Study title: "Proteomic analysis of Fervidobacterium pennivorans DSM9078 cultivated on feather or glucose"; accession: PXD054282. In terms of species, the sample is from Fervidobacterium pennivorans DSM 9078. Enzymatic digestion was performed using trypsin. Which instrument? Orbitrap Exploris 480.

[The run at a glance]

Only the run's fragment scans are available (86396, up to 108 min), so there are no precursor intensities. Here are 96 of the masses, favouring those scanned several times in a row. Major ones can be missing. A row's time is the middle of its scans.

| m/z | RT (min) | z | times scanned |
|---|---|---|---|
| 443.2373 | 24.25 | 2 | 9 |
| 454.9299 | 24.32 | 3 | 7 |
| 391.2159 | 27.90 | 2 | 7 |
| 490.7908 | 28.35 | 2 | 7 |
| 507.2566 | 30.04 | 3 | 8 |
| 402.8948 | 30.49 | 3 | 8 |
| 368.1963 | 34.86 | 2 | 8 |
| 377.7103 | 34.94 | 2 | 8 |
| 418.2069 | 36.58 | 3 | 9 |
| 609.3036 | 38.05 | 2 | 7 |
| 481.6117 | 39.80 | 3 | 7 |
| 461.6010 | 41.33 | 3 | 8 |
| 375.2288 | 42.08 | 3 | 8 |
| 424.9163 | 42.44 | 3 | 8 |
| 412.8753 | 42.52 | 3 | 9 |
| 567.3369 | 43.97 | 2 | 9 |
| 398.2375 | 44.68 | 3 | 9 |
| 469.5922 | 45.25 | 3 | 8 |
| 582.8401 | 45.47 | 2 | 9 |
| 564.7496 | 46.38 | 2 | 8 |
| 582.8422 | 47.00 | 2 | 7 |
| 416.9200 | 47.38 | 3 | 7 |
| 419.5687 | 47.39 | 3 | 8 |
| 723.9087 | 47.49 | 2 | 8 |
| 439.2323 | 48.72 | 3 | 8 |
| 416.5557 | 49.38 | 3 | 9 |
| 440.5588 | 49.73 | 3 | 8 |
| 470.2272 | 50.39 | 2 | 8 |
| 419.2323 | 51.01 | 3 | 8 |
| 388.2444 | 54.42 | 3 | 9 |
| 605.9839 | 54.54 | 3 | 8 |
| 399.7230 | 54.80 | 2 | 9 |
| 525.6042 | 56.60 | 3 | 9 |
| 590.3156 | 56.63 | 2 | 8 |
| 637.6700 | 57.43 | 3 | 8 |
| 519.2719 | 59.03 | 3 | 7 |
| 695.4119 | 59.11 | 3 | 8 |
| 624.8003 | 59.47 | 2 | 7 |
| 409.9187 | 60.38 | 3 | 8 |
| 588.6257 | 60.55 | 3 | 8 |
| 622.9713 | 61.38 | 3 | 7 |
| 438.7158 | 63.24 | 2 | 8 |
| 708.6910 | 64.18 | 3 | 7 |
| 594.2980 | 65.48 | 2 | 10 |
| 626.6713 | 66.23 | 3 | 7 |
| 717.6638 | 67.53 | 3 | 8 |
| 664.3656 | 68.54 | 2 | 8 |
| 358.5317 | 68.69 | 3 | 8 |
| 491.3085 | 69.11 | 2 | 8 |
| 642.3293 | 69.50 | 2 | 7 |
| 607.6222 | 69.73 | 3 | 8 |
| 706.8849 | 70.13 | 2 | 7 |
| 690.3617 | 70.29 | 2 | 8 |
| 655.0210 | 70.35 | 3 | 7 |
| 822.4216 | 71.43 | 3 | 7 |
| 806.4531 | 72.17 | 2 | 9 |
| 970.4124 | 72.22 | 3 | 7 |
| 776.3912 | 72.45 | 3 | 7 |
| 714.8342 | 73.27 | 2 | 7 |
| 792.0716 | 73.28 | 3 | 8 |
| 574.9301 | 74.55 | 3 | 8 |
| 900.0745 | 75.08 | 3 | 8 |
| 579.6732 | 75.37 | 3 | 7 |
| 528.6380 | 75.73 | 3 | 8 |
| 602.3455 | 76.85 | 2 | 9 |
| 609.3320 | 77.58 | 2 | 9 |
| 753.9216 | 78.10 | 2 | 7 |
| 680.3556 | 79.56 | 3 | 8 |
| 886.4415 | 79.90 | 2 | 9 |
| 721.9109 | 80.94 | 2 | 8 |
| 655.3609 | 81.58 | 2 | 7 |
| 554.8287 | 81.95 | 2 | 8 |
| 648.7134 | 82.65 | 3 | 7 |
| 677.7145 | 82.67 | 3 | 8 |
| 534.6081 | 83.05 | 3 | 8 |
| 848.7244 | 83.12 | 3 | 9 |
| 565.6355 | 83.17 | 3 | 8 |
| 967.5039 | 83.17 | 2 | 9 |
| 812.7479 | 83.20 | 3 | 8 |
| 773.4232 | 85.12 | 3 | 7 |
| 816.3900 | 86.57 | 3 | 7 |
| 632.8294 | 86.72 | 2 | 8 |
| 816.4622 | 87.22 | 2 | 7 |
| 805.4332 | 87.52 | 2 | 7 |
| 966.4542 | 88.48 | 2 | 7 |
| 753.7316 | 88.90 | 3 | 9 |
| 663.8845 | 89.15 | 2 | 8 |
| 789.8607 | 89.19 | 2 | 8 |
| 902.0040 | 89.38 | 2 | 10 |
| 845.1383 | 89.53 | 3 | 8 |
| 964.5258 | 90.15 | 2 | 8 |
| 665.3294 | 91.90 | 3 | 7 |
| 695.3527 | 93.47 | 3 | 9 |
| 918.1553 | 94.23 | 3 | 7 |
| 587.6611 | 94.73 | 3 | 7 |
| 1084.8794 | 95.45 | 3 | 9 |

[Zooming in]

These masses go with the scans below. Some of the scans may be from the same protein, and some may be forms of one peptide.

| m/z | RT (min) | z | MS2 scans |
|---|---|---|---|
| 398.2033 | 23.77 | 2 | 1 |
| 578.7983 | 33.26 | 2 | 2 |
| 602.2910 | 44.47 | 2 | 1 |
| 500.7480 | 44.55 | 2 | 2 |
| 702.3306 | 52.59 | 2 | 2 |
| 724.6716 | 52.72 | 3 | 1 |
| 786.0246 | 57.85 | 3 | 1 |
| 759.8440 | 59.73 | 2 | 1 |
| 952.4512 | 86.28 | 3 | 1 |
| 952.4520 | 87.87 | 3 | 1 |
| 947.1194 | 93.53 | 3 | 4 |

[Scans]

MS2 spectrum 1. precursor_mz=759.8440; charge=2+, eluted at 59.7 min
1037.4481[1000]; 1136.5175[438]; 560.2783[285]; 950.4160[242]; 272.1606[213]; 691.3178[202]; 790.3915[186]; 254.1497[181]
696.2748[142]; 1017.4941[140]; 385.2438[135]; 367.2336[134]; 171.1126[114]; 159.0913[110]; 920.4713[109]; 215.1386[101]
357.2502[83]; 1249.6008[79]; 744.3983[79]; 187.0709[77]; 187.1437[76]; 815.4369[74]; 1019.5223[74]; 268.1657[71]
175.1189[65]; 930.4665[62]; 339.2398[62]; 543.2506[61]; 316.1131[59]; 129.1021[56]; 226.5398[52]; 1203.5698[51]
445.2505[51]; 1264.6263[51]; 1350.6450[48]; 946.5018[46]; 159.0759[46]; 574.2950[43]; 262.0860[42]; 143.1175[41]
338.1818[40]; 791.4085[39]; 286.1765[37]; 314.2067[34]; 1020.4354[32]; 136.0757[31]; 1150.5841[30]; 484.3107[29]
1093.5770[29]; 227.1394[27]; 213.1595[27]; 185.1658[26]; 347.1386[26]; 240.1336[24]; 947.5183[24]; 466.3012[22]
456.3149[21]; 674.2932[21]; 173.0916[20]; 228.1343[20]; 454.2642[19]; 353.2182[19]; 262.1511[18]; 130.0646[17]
First choice: DAEWSDAGIEGVNR (prob. 0.90)
Protein: Leucine--tRNA ligase (leuS, H9U9L7)
Annotated peaks:
| m/z | ion |
|---|---|
| 159.0759 | a2 |
| 159.0913 | W immonium |
| 175.1189 | y1 |
| 187.0709 | b2 |
| 316.1131 | b3 |
| 445.2505 | y4 |
| 574.2950 | y5 |
| 744.3983 | y7 |
| 815.4369 | y8 |
| 930.4665 | y9 |
| 1017.4941 | y10 |
| 1203.5698 | y11 |

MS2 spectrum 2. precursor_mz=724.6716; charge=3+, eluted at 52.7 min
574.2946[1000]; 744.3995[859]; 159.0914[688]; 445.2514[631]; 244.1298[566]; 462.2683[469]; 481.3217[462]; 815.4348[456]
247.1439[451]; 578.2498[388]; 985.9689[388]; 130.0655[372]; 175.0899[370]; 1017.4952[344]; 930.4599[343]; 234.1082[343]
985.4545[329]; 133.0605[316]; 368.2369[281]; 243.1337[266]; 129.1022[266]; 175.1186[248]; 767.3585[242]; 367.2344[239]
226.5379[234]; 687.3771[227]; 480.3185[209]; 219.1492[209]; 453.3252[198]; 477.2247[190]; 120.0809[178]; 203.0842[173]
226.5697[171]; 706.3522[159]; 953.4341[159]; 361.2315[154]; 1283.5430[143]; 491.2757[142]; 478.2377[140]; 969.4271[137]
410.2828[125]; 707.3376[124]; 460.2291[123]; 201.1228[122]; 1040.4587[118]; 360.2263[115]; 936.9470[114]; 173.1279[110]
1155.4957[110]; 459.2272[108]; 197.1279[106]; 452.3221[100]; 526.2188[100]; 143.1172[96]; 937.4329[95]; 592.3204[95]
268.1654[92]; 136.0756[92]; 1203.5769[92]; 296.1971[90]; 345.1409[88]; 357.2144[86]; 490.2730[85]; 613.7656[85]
Relative to scan 1, this peptide measures about 653.32 Da heavier. The peaks in common include scan 1's y1, y4, y5, y7, y8, y9, y10 and y11. Shifted by that mass: scan 1's b3 to 969.4271 (b9 here).
First choice: MAPPEKDAEWSDAGIEGVNR (prob. 0.99)
Protein: Leucine--tRNA ligase (leuS, H9U9L7)
Annotated peaks:
| m/z | ion |
|---|---|
| 159.0914 | W immonium |
| 175.0899 | a2 |
| 175.1186 | y1 |
| 203.0842 | b2 |
| 243.1337 | internal IE |
| 244.1298 | internal KD |
| 445.2514 | y4 |
| 574.2946 | y5 |
| 687.3771 | y6 |
| 744.3995 | y7 |
| 815.4348 | y8 |
| 930.4599 | y9 |
| 936.9470 | y17++ |
| 969.4271 | b9 |
| 985.4545 | y18++ |
| 1017.4952 | y10 |
| 1155.4957 | b10 |
| 1203.5769 | y11 |

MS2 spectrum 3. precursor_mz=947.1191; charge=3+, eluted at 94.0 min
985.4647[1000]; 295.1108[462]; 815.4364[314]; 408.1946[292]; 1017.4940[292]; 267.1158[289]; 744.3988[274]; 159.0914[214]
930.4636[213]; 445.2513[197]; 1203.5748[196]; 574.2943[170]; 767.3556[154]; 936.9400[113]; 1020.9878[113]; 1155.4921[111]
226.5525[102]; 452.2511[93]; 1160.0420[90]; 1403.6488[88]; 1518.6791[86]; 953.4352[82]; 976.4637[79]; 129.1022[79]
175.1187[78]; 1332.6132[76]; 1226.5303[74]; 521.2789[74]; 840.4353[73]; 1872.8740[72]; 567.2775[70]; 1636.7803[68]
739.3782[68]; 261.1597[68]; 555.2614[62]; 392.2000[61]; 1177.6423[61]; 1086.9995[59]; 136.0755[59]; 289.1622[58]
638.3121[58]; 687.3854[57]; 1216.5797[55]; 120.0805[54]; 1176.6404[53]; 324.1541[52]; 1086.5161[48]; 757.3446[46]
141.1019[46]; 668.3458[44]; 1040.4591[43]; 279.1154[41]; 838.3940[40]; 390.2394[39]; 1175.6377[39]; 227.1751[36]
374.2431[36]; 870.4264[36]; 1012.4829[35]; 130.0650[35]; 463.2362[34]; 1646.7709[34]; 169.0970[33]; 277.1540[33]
Against scan 2, this peptide measures about 667.34 Da heavier. Shared peaks include that scan's y5, y7, y8, y9, y10, y11, y17++ and y18++. Moved by the same mass: scan 2's b2 to 870.4264 (b7 here), b9 to 1636.7803 (b14 here).
First choice: MYILFMAPPEKDAEWSDAGIEGVNR (prob. 0.99)
Protein: Leucine--tRNA ligase (leuS, H9U9L7)
Annotated peaks:
| m/z | ion |
|---|---|
| 120.0805 | F immonium |
| 136.0755 | Y immonium |
| 141.1019 | internal AP-CO |
| 159.0914 | W immonium |
| 169.0970 | internal AP |
| 175.1187 | y1 |
| 227.1751 | internal IL |
| 261.1597 | internal LF |
| 267.1158 | a2 |
| 277.1540 | internal YI |
| 279.1154 | internal FM |
| 289.1622 | y2 |
| 295.1108 | b2 |
| 324.1541 | internal PPE |
| 374.2431 | internal ILF |
| 390.2394 | internal YIL |
| 392.2000 | internal LFM |
| 408.1946 | b3 |
| 445.2513 | y4 |
| 452.2511 | internal PPEK |
| 463.2362 | internal LFMA |
| 521.2789 | b4 |
| 567.2775 | internal PPEKD |
| 574.2943 | y5 |
| 638.3121 | internal PPEKDA |
| 668.3458 | b5 |
| 744.3988 | y7 |
| 815.4364 | y8 |
| 870.4264 | b7 |
| 930.4636 | y9 |
| 936.9400 | y17++ |
| 976.4637 | y18-H2O++ |
| 985.4647 | y18++ |
| 1017.4940 | y10 |
| 1020.9878 | y19++ |
| 1160.0420 | y21++ |
| 1203.5748 | y11 |
| 1216.5797 | y22++ |
| 1332.6132 | y12 |
| 1403.6488 | y13 |
| 1518.6791 | y14 |
| 1636.7803 | b14 |
| 1646.7709 | y15 |
| 1872.8740 | y17 |

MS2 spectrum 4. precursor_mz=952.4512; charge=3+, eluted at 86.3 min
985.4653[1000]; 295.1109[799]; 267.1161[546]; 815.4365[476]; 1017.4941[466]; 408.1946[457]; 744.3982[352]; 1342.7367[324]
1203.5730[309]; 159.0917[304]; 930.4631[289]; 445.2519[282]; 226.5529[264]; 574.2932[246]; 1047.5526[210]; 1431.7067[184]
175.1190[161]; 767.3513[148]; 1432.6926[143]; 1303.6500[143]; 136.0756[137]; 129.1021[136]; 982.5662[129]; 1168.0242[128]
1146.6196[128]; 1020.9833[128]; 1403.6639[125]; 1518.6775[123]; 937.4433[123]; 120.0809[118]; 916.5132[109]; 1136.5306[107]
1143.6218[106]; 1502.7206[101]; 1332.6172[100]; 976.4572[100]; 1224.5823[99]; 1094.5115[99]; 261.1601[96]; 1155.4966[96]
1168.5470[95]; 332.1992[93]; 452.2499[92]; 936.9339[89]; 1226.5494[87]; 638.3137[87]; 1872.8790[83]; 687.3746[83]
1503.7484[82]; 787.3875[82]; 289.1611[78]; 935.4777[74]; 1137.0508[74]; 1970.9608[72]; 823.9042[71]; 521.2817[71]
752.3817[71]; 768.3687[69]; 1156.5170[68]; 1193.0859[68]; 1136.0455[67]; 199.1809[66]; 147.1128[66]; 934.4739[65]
Against scan 3, the neutral mass is about 16.00 Da heavier. The peaks in common include that scan's y11, y12, y13, y14, y17, y17++, y18++ and y19++. Moved by the same mass, divided by the ion's charge: that scan's y22++ to 1224.5823.
First choice: MYILFM(ox)APPEKDAEWSDAGIEGVNR (prob. 0.99)
Protein: Leucine--tRNA ligase (leuS, H9U9L7)
Annotated peaks:
| m/z | ion |
|---|---|
| 120.0809 | F immonium |
| 136.0756 | Y immonium |
| 159.0917 | W immonium |
| 175.1190 | y1 |
| 261.1601 | internal LF |
| 267.1161 | a2 |
| 289.1611 | y2 |
| 295.1109 | b2 |
| 408.1946 | b3 |
| 445.2519 | y4 |
| 452.2499 | internal PPEK |
| 521.2817 | b4 |
| 574.2932 | y5 |
| 638.3137 | internal PPEKDA |
| 687.3746 | y6 |
| 744.3982 | y7 |
| 815.4365 | y8 |
| 930.4631 | y9 |
| 936.9339 | y17++ |
| 937.4433 | y17++ iso1 |
| 976.4572 | y18-H2O++ |
| 985.4653 | y18++ |
| 1017.4941 | y10 |
| 1020.9833 | y19++ |
| 1094.5115 | y20++ |
| 1203.5730 | y11 |
| 1224.5823 | y22++ |
| 1332.6172 | y12 |
| 1403.6639 | y13 |
| 1518.6775 | y14 |
| 1872.8790 | y17 |

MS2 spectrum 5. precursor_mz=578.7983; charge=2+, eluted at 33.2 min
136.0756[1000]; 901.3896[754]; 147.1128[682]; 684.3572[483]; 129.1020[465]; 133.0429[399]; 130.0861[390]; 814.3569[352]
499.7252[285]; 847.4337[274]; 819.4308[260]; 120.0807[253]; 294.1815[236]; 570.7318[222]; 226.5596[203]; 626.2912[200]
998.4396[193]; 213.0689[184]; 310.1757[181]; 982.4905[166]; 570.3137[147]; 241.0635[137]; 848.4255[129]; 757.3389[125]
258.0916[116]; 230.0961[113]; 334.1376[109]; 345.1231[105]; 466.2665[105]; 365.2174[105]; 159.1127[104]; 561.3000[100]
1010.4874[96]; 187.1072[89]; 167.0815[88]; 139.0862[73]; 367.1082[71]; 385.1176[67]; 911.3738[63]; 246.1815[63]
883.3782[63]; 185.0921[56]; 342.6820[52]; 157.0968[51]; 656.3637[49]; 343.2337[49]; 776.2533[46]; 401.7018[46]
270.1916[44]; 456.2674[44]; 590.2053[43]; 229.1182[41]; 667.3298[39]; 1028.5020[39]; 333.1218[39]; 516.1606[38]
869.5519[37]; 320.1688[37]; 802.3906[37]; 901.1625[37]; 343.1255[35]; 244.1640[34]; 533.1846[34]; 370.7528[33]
First choice: RLWNNYYK (prob. 0.98)
Protein: Leucine--tRNA ligase (leuS, H9U9L7)
Annotated peaks:
| m/z | ion |
|---|---|
| 129.1020 | y1-H2O |
| 130.0861 | y1-NH3 |
| 136.0756 | Y immonium |
| 147.1128 | y1 |
| 270.1916 | b2 |
| 310.1757 | y2 |
| 342.6820 | b5++ |
| 456.2674 | b3 |
| 570.3137 | b4 |
| 656.3637 | a5 |
| 667.3298 | b5-NH3 |
| 684.3572 | b5 |
| 982.4905 | a7 |
| 1010.4874 | b7 |
Looks chimeric with: C(cam)PSGMC(cam)TAFK [z=2] - b2 258.0916, y2 294.1815, b3 345.1231, y3 365.2174, y4 466.2665, b5 533.1846, y5 626.2912, y6 757.3389, y7 814.3569, y8 901.3896, y9 998.4396

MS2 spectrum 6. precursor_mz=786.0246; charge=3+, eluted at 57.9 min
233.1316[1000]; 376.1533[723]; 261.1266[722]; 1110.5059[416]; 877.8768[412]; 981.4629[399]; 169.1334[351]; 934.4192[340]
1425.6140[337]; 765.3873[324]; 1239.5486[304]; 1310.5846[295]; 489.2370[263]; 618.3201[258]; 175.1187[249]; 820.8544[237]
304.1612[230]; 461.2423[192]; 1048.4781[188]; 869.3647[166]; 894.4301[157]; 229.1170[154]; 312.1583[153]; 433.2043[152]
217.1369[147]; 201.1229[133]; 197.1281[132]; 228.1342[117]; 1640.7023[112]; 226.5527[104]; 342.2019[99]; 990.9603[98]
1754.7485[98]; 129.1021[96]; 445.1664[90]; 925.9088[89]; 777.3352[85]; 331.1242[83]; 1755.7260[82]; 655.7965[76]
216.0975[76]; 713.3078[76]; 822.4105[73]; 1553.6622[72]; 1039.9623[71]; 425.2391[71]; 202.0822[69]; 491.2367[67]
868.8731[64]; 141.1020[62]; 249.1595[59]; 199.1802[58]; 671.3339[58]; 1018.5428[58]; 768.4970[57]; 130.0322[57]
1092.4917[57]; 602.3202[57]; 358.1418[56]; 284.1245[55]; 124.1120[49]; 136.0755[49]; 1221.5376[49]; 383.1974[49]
First choice: M(ox)LDIINSQDAEESEFGKEER (prob. 0.99)
Protein: Leucine--tRNA ligase (leuS, H9U9L7)
Annotated peaks:
| m/z | ion |
|---|---|
| 175.1187 | y1 |
| 197.1281 | b2-CH4SO |
| 201.1229 | internal LD-CO |
| 202.0822 | internal NS |
| 216.0975 | internal SQ |
| 228.1342 | internal IN |
| 229.1170 | internal LD |
| 233.1316 | a2 |
| 261.1266 | b2 |
| 304.1612 | y2 |
| 331.1242 | internal SQD |
| 342.2019 | internal LDI |
| 358.1418 | b3-H2O |
| 376.1533 | b3 |
| 383.1974 | y6++ |
| 425.2391 | b4-CH4SO |
| 433.2043 | y3 |
| 445.1664 | internal NSQD |
| 461.2423 | a4 |
| 489.2370 | b4 |
| 491.2367 | y8++ |
| 602.3202 | b5 |
| 618.3201 | y5 |
| 655.7965 | y11++ |
| 713.3078 | y12++ |
| 765.3873 | y6 |
| 777.3352 | y13++ |
| 820.8544 | y14++ |
| 868.8731 | y15-H2O++ |
| 869.3647 | y15-NH3++ |
| 877.8768 | y15++ |
| 894.4301 | y7 |
| 925.9088 | y16-NH3++ |
| 934.4192 | y16++ |
| 981.4629 | y8 |
| 990.9603 | y17++ |
| 1039.9623 | y18-NH3++ |
| 1048.4781 | y18++ |
| 1092.4917 | y9-H2O |
| 1110.5059 | y9 |
| 1221.5376 | y10-H2O |
| 1239.5486 | y10 |
| 1310.5846 | y11 |
| 1425.6140 | y12 |
| 1553.6622 | y13 |
| 1640.7023 | y14 |
| 1754.7485 | y15 |

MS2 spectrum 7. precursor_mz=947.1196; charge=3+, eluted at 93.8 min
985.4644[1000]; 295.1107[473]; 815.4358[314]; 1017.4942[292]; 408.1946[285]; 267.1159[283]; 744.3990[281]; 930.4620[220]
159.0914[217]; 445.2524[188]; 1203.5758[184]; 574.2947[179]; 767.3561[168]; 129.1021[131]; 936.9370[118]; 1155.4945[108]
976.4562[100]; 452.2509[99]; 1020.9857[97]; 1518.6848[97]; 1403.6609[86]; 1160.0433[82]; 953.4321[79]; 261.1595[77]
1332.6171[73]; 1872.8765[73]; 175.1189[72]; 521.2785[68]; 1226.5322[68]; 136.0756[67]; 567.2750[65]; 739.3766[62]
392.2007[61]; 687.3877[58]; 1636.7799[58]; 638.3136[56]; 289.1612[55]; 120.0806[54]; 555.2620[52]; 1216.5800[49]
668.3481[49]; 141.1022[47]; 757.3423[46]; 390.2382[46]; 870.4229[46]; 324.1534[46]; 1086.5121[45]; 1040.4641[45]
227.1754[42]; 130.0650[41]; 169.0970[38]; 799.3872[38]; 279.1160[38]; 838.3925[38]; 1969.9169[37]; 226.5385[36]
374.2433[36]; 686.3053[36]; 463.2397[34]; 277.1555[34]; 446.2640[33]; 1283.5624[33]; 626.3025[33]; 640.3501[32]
Same precursor as scan 3 and at about the same time. Recurring here: scan 3's y13, y14, y17, y17++, y18++, y19++, y21++ and y22++.
First choice: MYILFMAPPEKDAEWSDAGIEGVNR (prob. 0.99)
Protein: Leucine--tRNA ligase (leuS, H9U9L7)
Annotated peaks:
| m/z | ion |
|---|---|
| 120.0806 | F immonium |
| 136.0756 | Y immonium |
| 141.1022 | internal AP-CO |
| 159.0914 | W immonium |
| 169.0970 | internal AP |
| 175.1189 | y1 |
| 227.1754 | internal IL |
| 261.1595 | internal LF |
| 267.1159 | a2 |
| 277.1555 | internal YI |
| 279.1160 | internal FM |
| 289.1612 | y2 |
| 295.1107 | b2 |
| 324.1534 | internal PPE |
| 374.2433 | internal ILF |
| 390.2382 | internal YIL |
| 392.2007 | internal LFM |
| 408.1946 | b3 |
| 445.2524 | y4 |
| 452.2509 | internal PPEK |
| 463.2397 | internal LFMA |
| 521.2785 | b4 |
| 567.2750 | internal PPEKD |
| 574.2947 | y5 |
| 638.3136 | internal PPEKDA |
| 640.3501 | a5 |
| 668.3481 | b5 |
| 744.3990 | y7 |
| 799.3872 | b6 |
| 815.4358 | y8 |
| 870.4229 | b7 |
| 930.4620 | y9 |
| 936.9370 | y17++ |
| 976.4562 | y18-H2O++ |
| 985.4644 | y18++ |
| 1017.4942 | y10 |
| 1020.9857 | y19++ |
| 1086.5121 | y20++ |
| 1160.0433 | y21++ |
| 1203.5758 | y11 |
| 1216.5800 | y22++ |
| 1332.6171 | y12 |
| 1403.6609 | y13 |
| 1518.6848 | y14 |
| 1636.7799 | b14 |
| 1872.8765 | y17 |
| 1969.9169 | y18 |

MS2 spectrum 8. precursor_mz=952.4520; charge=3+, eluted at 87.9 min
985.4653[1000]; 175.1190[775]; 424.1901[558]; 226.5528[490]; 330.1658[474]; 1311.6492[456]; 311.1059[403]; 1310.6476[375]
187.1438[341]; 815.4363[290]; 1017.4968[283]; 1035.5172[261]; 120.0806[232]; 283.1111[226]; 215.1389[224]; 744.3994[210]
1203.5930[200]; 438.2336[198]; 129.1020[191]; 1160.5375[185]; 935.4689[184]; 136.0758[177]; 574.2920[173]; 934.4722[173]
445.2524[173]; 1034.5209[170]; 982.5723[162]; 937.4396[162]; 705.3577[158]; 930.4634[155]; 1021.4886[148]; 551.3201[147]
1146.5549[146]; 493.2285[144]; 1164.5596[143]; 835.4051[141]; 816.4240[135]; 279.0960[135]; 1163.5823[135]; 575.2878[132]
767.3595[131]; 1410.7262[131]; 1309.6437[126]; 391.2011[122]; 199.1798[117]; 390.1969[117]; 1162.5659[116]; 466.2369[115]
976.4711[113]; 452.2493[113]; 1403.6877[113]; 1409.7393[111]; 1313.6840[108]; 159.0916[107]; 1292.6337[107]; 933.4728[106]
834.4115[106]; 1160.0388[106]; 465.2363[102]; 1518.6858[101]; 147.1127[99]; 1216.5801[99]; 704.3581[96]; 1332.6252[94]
The same precursor as scan 4, but 2 min later. A modification may sit on another residue here, which would move the fragments between the two sites. Recurring here: scan 4's y5, y7, y8, y9, y10, y12, y14 and y18++.
First choice: M(ox)YILFMAPPEKDAEWSDAGIEGVNR (prob. 0.99)
Protein: Leucine--tRNA ligase (leuS, H9U9L7)
Annotated peaks:
| m/z | ion |
|---|---|
| 120.0806 | F immonium |
| 136.0758 | Y immonium |
| 159.0916 | W immonium |
| 175.1190 | y1 |
| 283.1111 | a2 |
| 311.1059 | b2 |
| 424.1901 | b3 |
| 445.2524 | y4 |
| 452.2493 | internal PPEK |
| 574.2920 | y5 |
| 744.3994 | y7 |
| 815.4363 | y8 |
| 930.4634 | y9 |
| 985.4653 | y18++ |
| 1017.4968 | y10 |
| 1160.0388 | y21++ |
| 1160.5375 | y21++ iso1 |
| 1216.5801 | y22++ |
| 1332.6252 | y12 |
| 1518.6858 | y14 |

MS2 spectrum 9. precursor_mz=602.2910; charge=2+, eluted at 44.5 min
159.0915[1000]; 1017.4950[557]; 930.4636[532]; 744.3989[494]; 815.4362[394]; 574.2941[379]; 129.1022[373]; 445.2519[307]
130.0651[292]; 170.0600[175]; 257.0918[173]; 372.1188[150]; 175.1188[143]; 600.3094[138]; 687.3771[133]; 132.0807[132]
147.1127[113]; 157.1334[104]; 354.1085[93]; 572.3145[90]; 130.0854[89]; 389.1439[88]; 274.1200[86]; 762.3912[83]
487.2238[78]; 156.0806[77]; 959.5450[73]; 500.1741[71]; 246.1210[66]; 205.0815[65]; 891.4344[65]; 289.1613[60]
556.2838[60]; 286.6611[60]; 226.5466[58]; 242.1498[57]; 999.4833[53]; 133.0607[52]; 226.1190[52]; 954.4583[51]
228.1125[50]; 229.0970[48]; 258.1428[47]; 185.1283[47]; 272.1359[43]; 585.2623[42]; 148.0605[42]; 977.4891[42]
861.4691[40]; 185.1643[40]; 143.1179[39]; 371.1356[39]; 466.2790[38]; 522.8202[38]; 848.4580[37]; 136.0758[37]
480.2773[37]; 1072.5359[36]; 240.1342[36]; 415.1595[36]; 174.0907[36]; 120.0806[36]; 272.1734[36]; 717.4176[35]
Against scan 1, the neutral mass is about 315.11 Da lighter. The peaks in common include that scan's y1, y4, y5, y7, y8, y9 and y10.
First choice: WSDAGIEGVNR (prob. 0.99)
Protein: Leucine--tRNA ligase (leuS, H9U9L7)
Annotated peaks:
| m/z | ion |
|---|---|
| 159.0915 | W immonium |
| 175.1188 | y1 |
| 242.1498 | internal AGI |
| 246.1210 | a2 |
| 272.1359 | y2-NH3 |
| 274.1200 | b2 |
| 289.1613 | y2 |
| 371.1356 | b3-H2O |
| 389.1439 | b3 |
| 445.2519 | y4 |
| 556.2838 | y5-H2O |
| 574.2941 | y5 |
| 687.3771 | y6 |
| 744.3989 | y7 |
| 815.4362 | y8 |
| 930.4636 | y9 |
| 999.4833 | y10-H2O |
| 1017.4950 | y10 |

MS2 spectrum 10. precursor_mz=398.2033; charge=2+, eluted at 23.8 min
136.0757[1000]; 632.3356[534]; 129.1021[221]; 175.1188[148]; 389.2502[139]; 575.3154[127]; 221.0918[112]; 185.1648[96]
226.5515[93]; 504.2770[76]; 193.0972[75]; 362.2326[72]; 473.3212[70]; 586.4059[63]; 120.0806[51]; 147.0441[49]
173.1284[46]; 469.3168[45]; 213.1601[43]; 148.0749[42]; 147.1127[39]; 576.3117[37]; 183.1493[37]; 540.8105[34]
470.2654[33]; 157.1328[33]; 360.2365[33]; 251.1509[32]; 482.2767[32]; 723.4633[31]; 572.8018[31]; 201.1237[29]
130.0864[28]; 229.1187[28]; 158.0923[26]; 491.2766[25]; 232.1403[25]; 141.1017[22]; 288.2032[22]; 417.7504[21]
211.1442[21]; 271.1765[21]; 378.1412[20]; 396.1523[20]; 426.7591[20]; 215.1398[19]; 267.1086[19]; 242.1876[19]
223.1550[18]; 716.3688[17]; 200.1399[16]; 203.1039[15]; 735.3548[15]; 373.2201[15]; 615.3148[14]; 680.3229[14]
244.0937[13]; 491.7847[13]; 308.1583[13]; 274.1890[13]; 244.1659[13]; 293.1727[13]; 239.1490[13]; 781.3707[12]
First choice: YGADTLR (prob. 0.99)
Protein: Leucine--tRNA ligase (leuS, H9U9L7)
Annotated peaks:
| m/z | ion |
|---|---|
| 136.0757 | Y immonium |
| 158.0923 | y1-NH3 |
| 175.1188 | y1 |
| 193.0972 | a2 |
| 215.1398 | internal TL |
| 221.0918 | b2 |
| 244.0937 | internal GAD |
| 271.1765 | y2-NH3 |
| 288.2032 | y2 |
| 308.1583 | y6-NH3++ |
| 389.2502 | y3 |
| 504.2770 | y4 |
| 575.3154 | y5 |
| 615.3148 | y6-NH3 |
| 632.3356 | y6 |
Looks chimeric with: IVEEHILKGR [z=3] - b2 213.1601, y2 232.1403, y3 360.2365, y4 473.3212, y5 586.4059, y6 723.4633

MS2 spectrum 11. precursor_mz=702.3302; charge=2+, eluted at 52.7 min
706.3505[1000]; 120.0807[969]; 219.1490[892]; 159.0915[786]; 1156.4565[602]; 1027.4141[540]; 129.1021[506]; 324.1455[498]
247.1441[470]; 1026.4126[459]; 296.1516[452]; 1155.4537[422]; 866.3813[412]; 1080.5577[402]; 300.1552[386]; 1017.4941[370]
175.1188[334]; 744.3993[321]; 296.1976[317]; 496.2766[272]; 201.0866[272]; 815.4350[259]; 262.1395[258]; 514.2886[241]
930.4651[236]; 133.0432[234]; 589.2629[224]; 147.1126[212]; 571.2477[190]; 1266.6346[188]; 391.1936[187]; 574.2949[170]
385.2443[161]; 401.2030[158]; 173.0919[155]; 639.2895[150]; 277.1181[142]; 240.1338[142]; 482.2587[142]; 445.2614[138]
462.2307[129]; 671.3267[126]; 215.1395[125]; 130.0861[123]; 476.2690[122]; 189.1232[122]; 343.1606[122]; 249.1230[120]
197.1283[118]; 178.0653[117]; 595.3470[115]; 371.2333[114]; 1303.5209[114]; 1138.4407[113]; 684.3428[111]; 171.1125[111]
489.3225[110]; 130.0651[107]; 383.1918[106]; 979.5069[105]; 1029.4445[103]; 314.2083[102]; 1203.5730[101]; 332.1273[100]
Compared with scan 1, this peptide measures about 115.03 Da lighter. Shared peaks include scan 1's y1, y5, y7, y8, y9, y10 and y11. Shifted by that mass: that scan's b3 to 201.0866 (b2 here).
First choice: AEWSDAGIEGVNR (prob. 0.99)
Protein: Leucine--tRNA ligase (leuS, H9U9L7)
Annotated peaks:
| m/z | ion |
|---|---|
| 159.0915 | W immonium |
| 173.0919 | a2 |
| 175.1188 | y1 |
| 201.0866 | b2 |
| 574.2949 | y5 |
| 744.3993 | y7 |
| 815.4350 | y8 |
| 930.4651 | y9 |
| 1017.4941 | y10 |
| 1203.5730 | y11 |

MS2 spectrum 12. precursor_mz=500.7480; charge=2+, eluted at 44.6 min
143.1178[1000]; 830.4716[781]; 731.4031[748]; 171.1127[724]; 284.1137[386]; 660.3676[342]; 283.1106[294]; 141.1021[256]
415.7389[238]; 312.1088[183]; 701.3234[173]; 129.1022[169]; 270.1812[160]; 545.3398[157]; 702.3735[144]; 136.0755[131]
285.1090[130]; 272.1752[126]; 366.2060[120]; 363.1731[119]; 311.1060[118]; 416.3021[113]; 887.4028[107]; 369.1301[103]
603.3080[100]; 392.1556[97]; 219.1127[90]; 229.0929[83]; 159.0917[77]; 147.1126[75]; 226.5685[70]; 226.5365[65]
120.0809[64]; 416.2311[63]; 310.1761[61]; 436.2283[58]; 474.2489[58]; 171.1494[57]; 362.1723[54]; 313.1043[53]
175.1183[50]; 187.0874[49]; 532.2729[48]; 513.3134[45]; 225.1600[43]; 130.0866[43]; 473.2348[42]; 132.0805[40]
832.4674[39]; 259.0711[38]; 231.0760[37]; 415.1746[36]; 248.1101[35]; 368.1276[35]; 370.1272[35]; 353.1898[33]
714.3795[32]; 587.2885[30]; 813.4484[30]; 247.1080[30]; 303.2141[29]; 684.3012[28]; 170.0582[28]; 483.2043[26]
First choice: LWNNYYK (prob. 0.90)
Protein: Leucine--tRNA ligase (leuS, H9U9L7)
Annotated peaks:
| m/z | ion |
|---|---|
| 129.1022 | y1-H2O |
| 130.0866 | y1-NH3 |
| 136.0755 | Y immonium |
| 147.1126 | y1 |
| 159.0917 | W immonium |
| 272.1752 | a2 |
| 310.1761 | y2 |
| 473.2348 | y3 |
| 684.3012 | y5-NH3 |
| 701.3234 | y5 |
| 887.4028 | y6 |

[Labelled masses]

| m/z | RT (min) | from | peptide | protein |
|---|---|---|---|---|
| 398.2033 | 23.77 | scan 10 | YGADTLR | leuS |
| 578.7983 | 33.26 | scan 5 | RLWNNYYK | leuS |
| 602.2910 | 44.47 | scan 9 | WSDAGIEGVNR | leuS |
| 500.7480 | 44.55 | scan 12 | LWNNYYK | leuS |
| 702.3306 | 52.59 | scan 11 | AEWSDAGIEGVNR | leuS |
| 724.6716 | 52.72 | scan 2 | MAPPEKDAEWSDAGIEGVNR | leuS |
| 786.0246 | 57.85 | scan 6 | M(ox)LDIINSQDAEESEFGKEER | leuS |
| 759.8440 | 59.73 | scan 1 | DAEWSDAGIEGVNR | leuS |
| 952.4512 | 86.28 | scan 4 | MYILFM(ox)APPEKDAEWSDAGIEGVNR | leuS |
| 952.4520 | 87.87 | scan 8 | M(ox)YILFMAPPEKDAEWSDAGIEGVNR | leuS |
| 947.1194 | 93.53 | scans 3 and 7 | MYILFMAPPEKDAEWSDAGIEGVNR | leuS |

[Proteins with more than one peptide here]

- Scans 1, 2, 3, 4, 5, 6, 7, 8, 9, 10, 11 and 12: 9 peptides of Leucine--tRNA ligase (leuS, H9U9L7). These scans cover residues 596-627 and 631-658 of its 818 residues.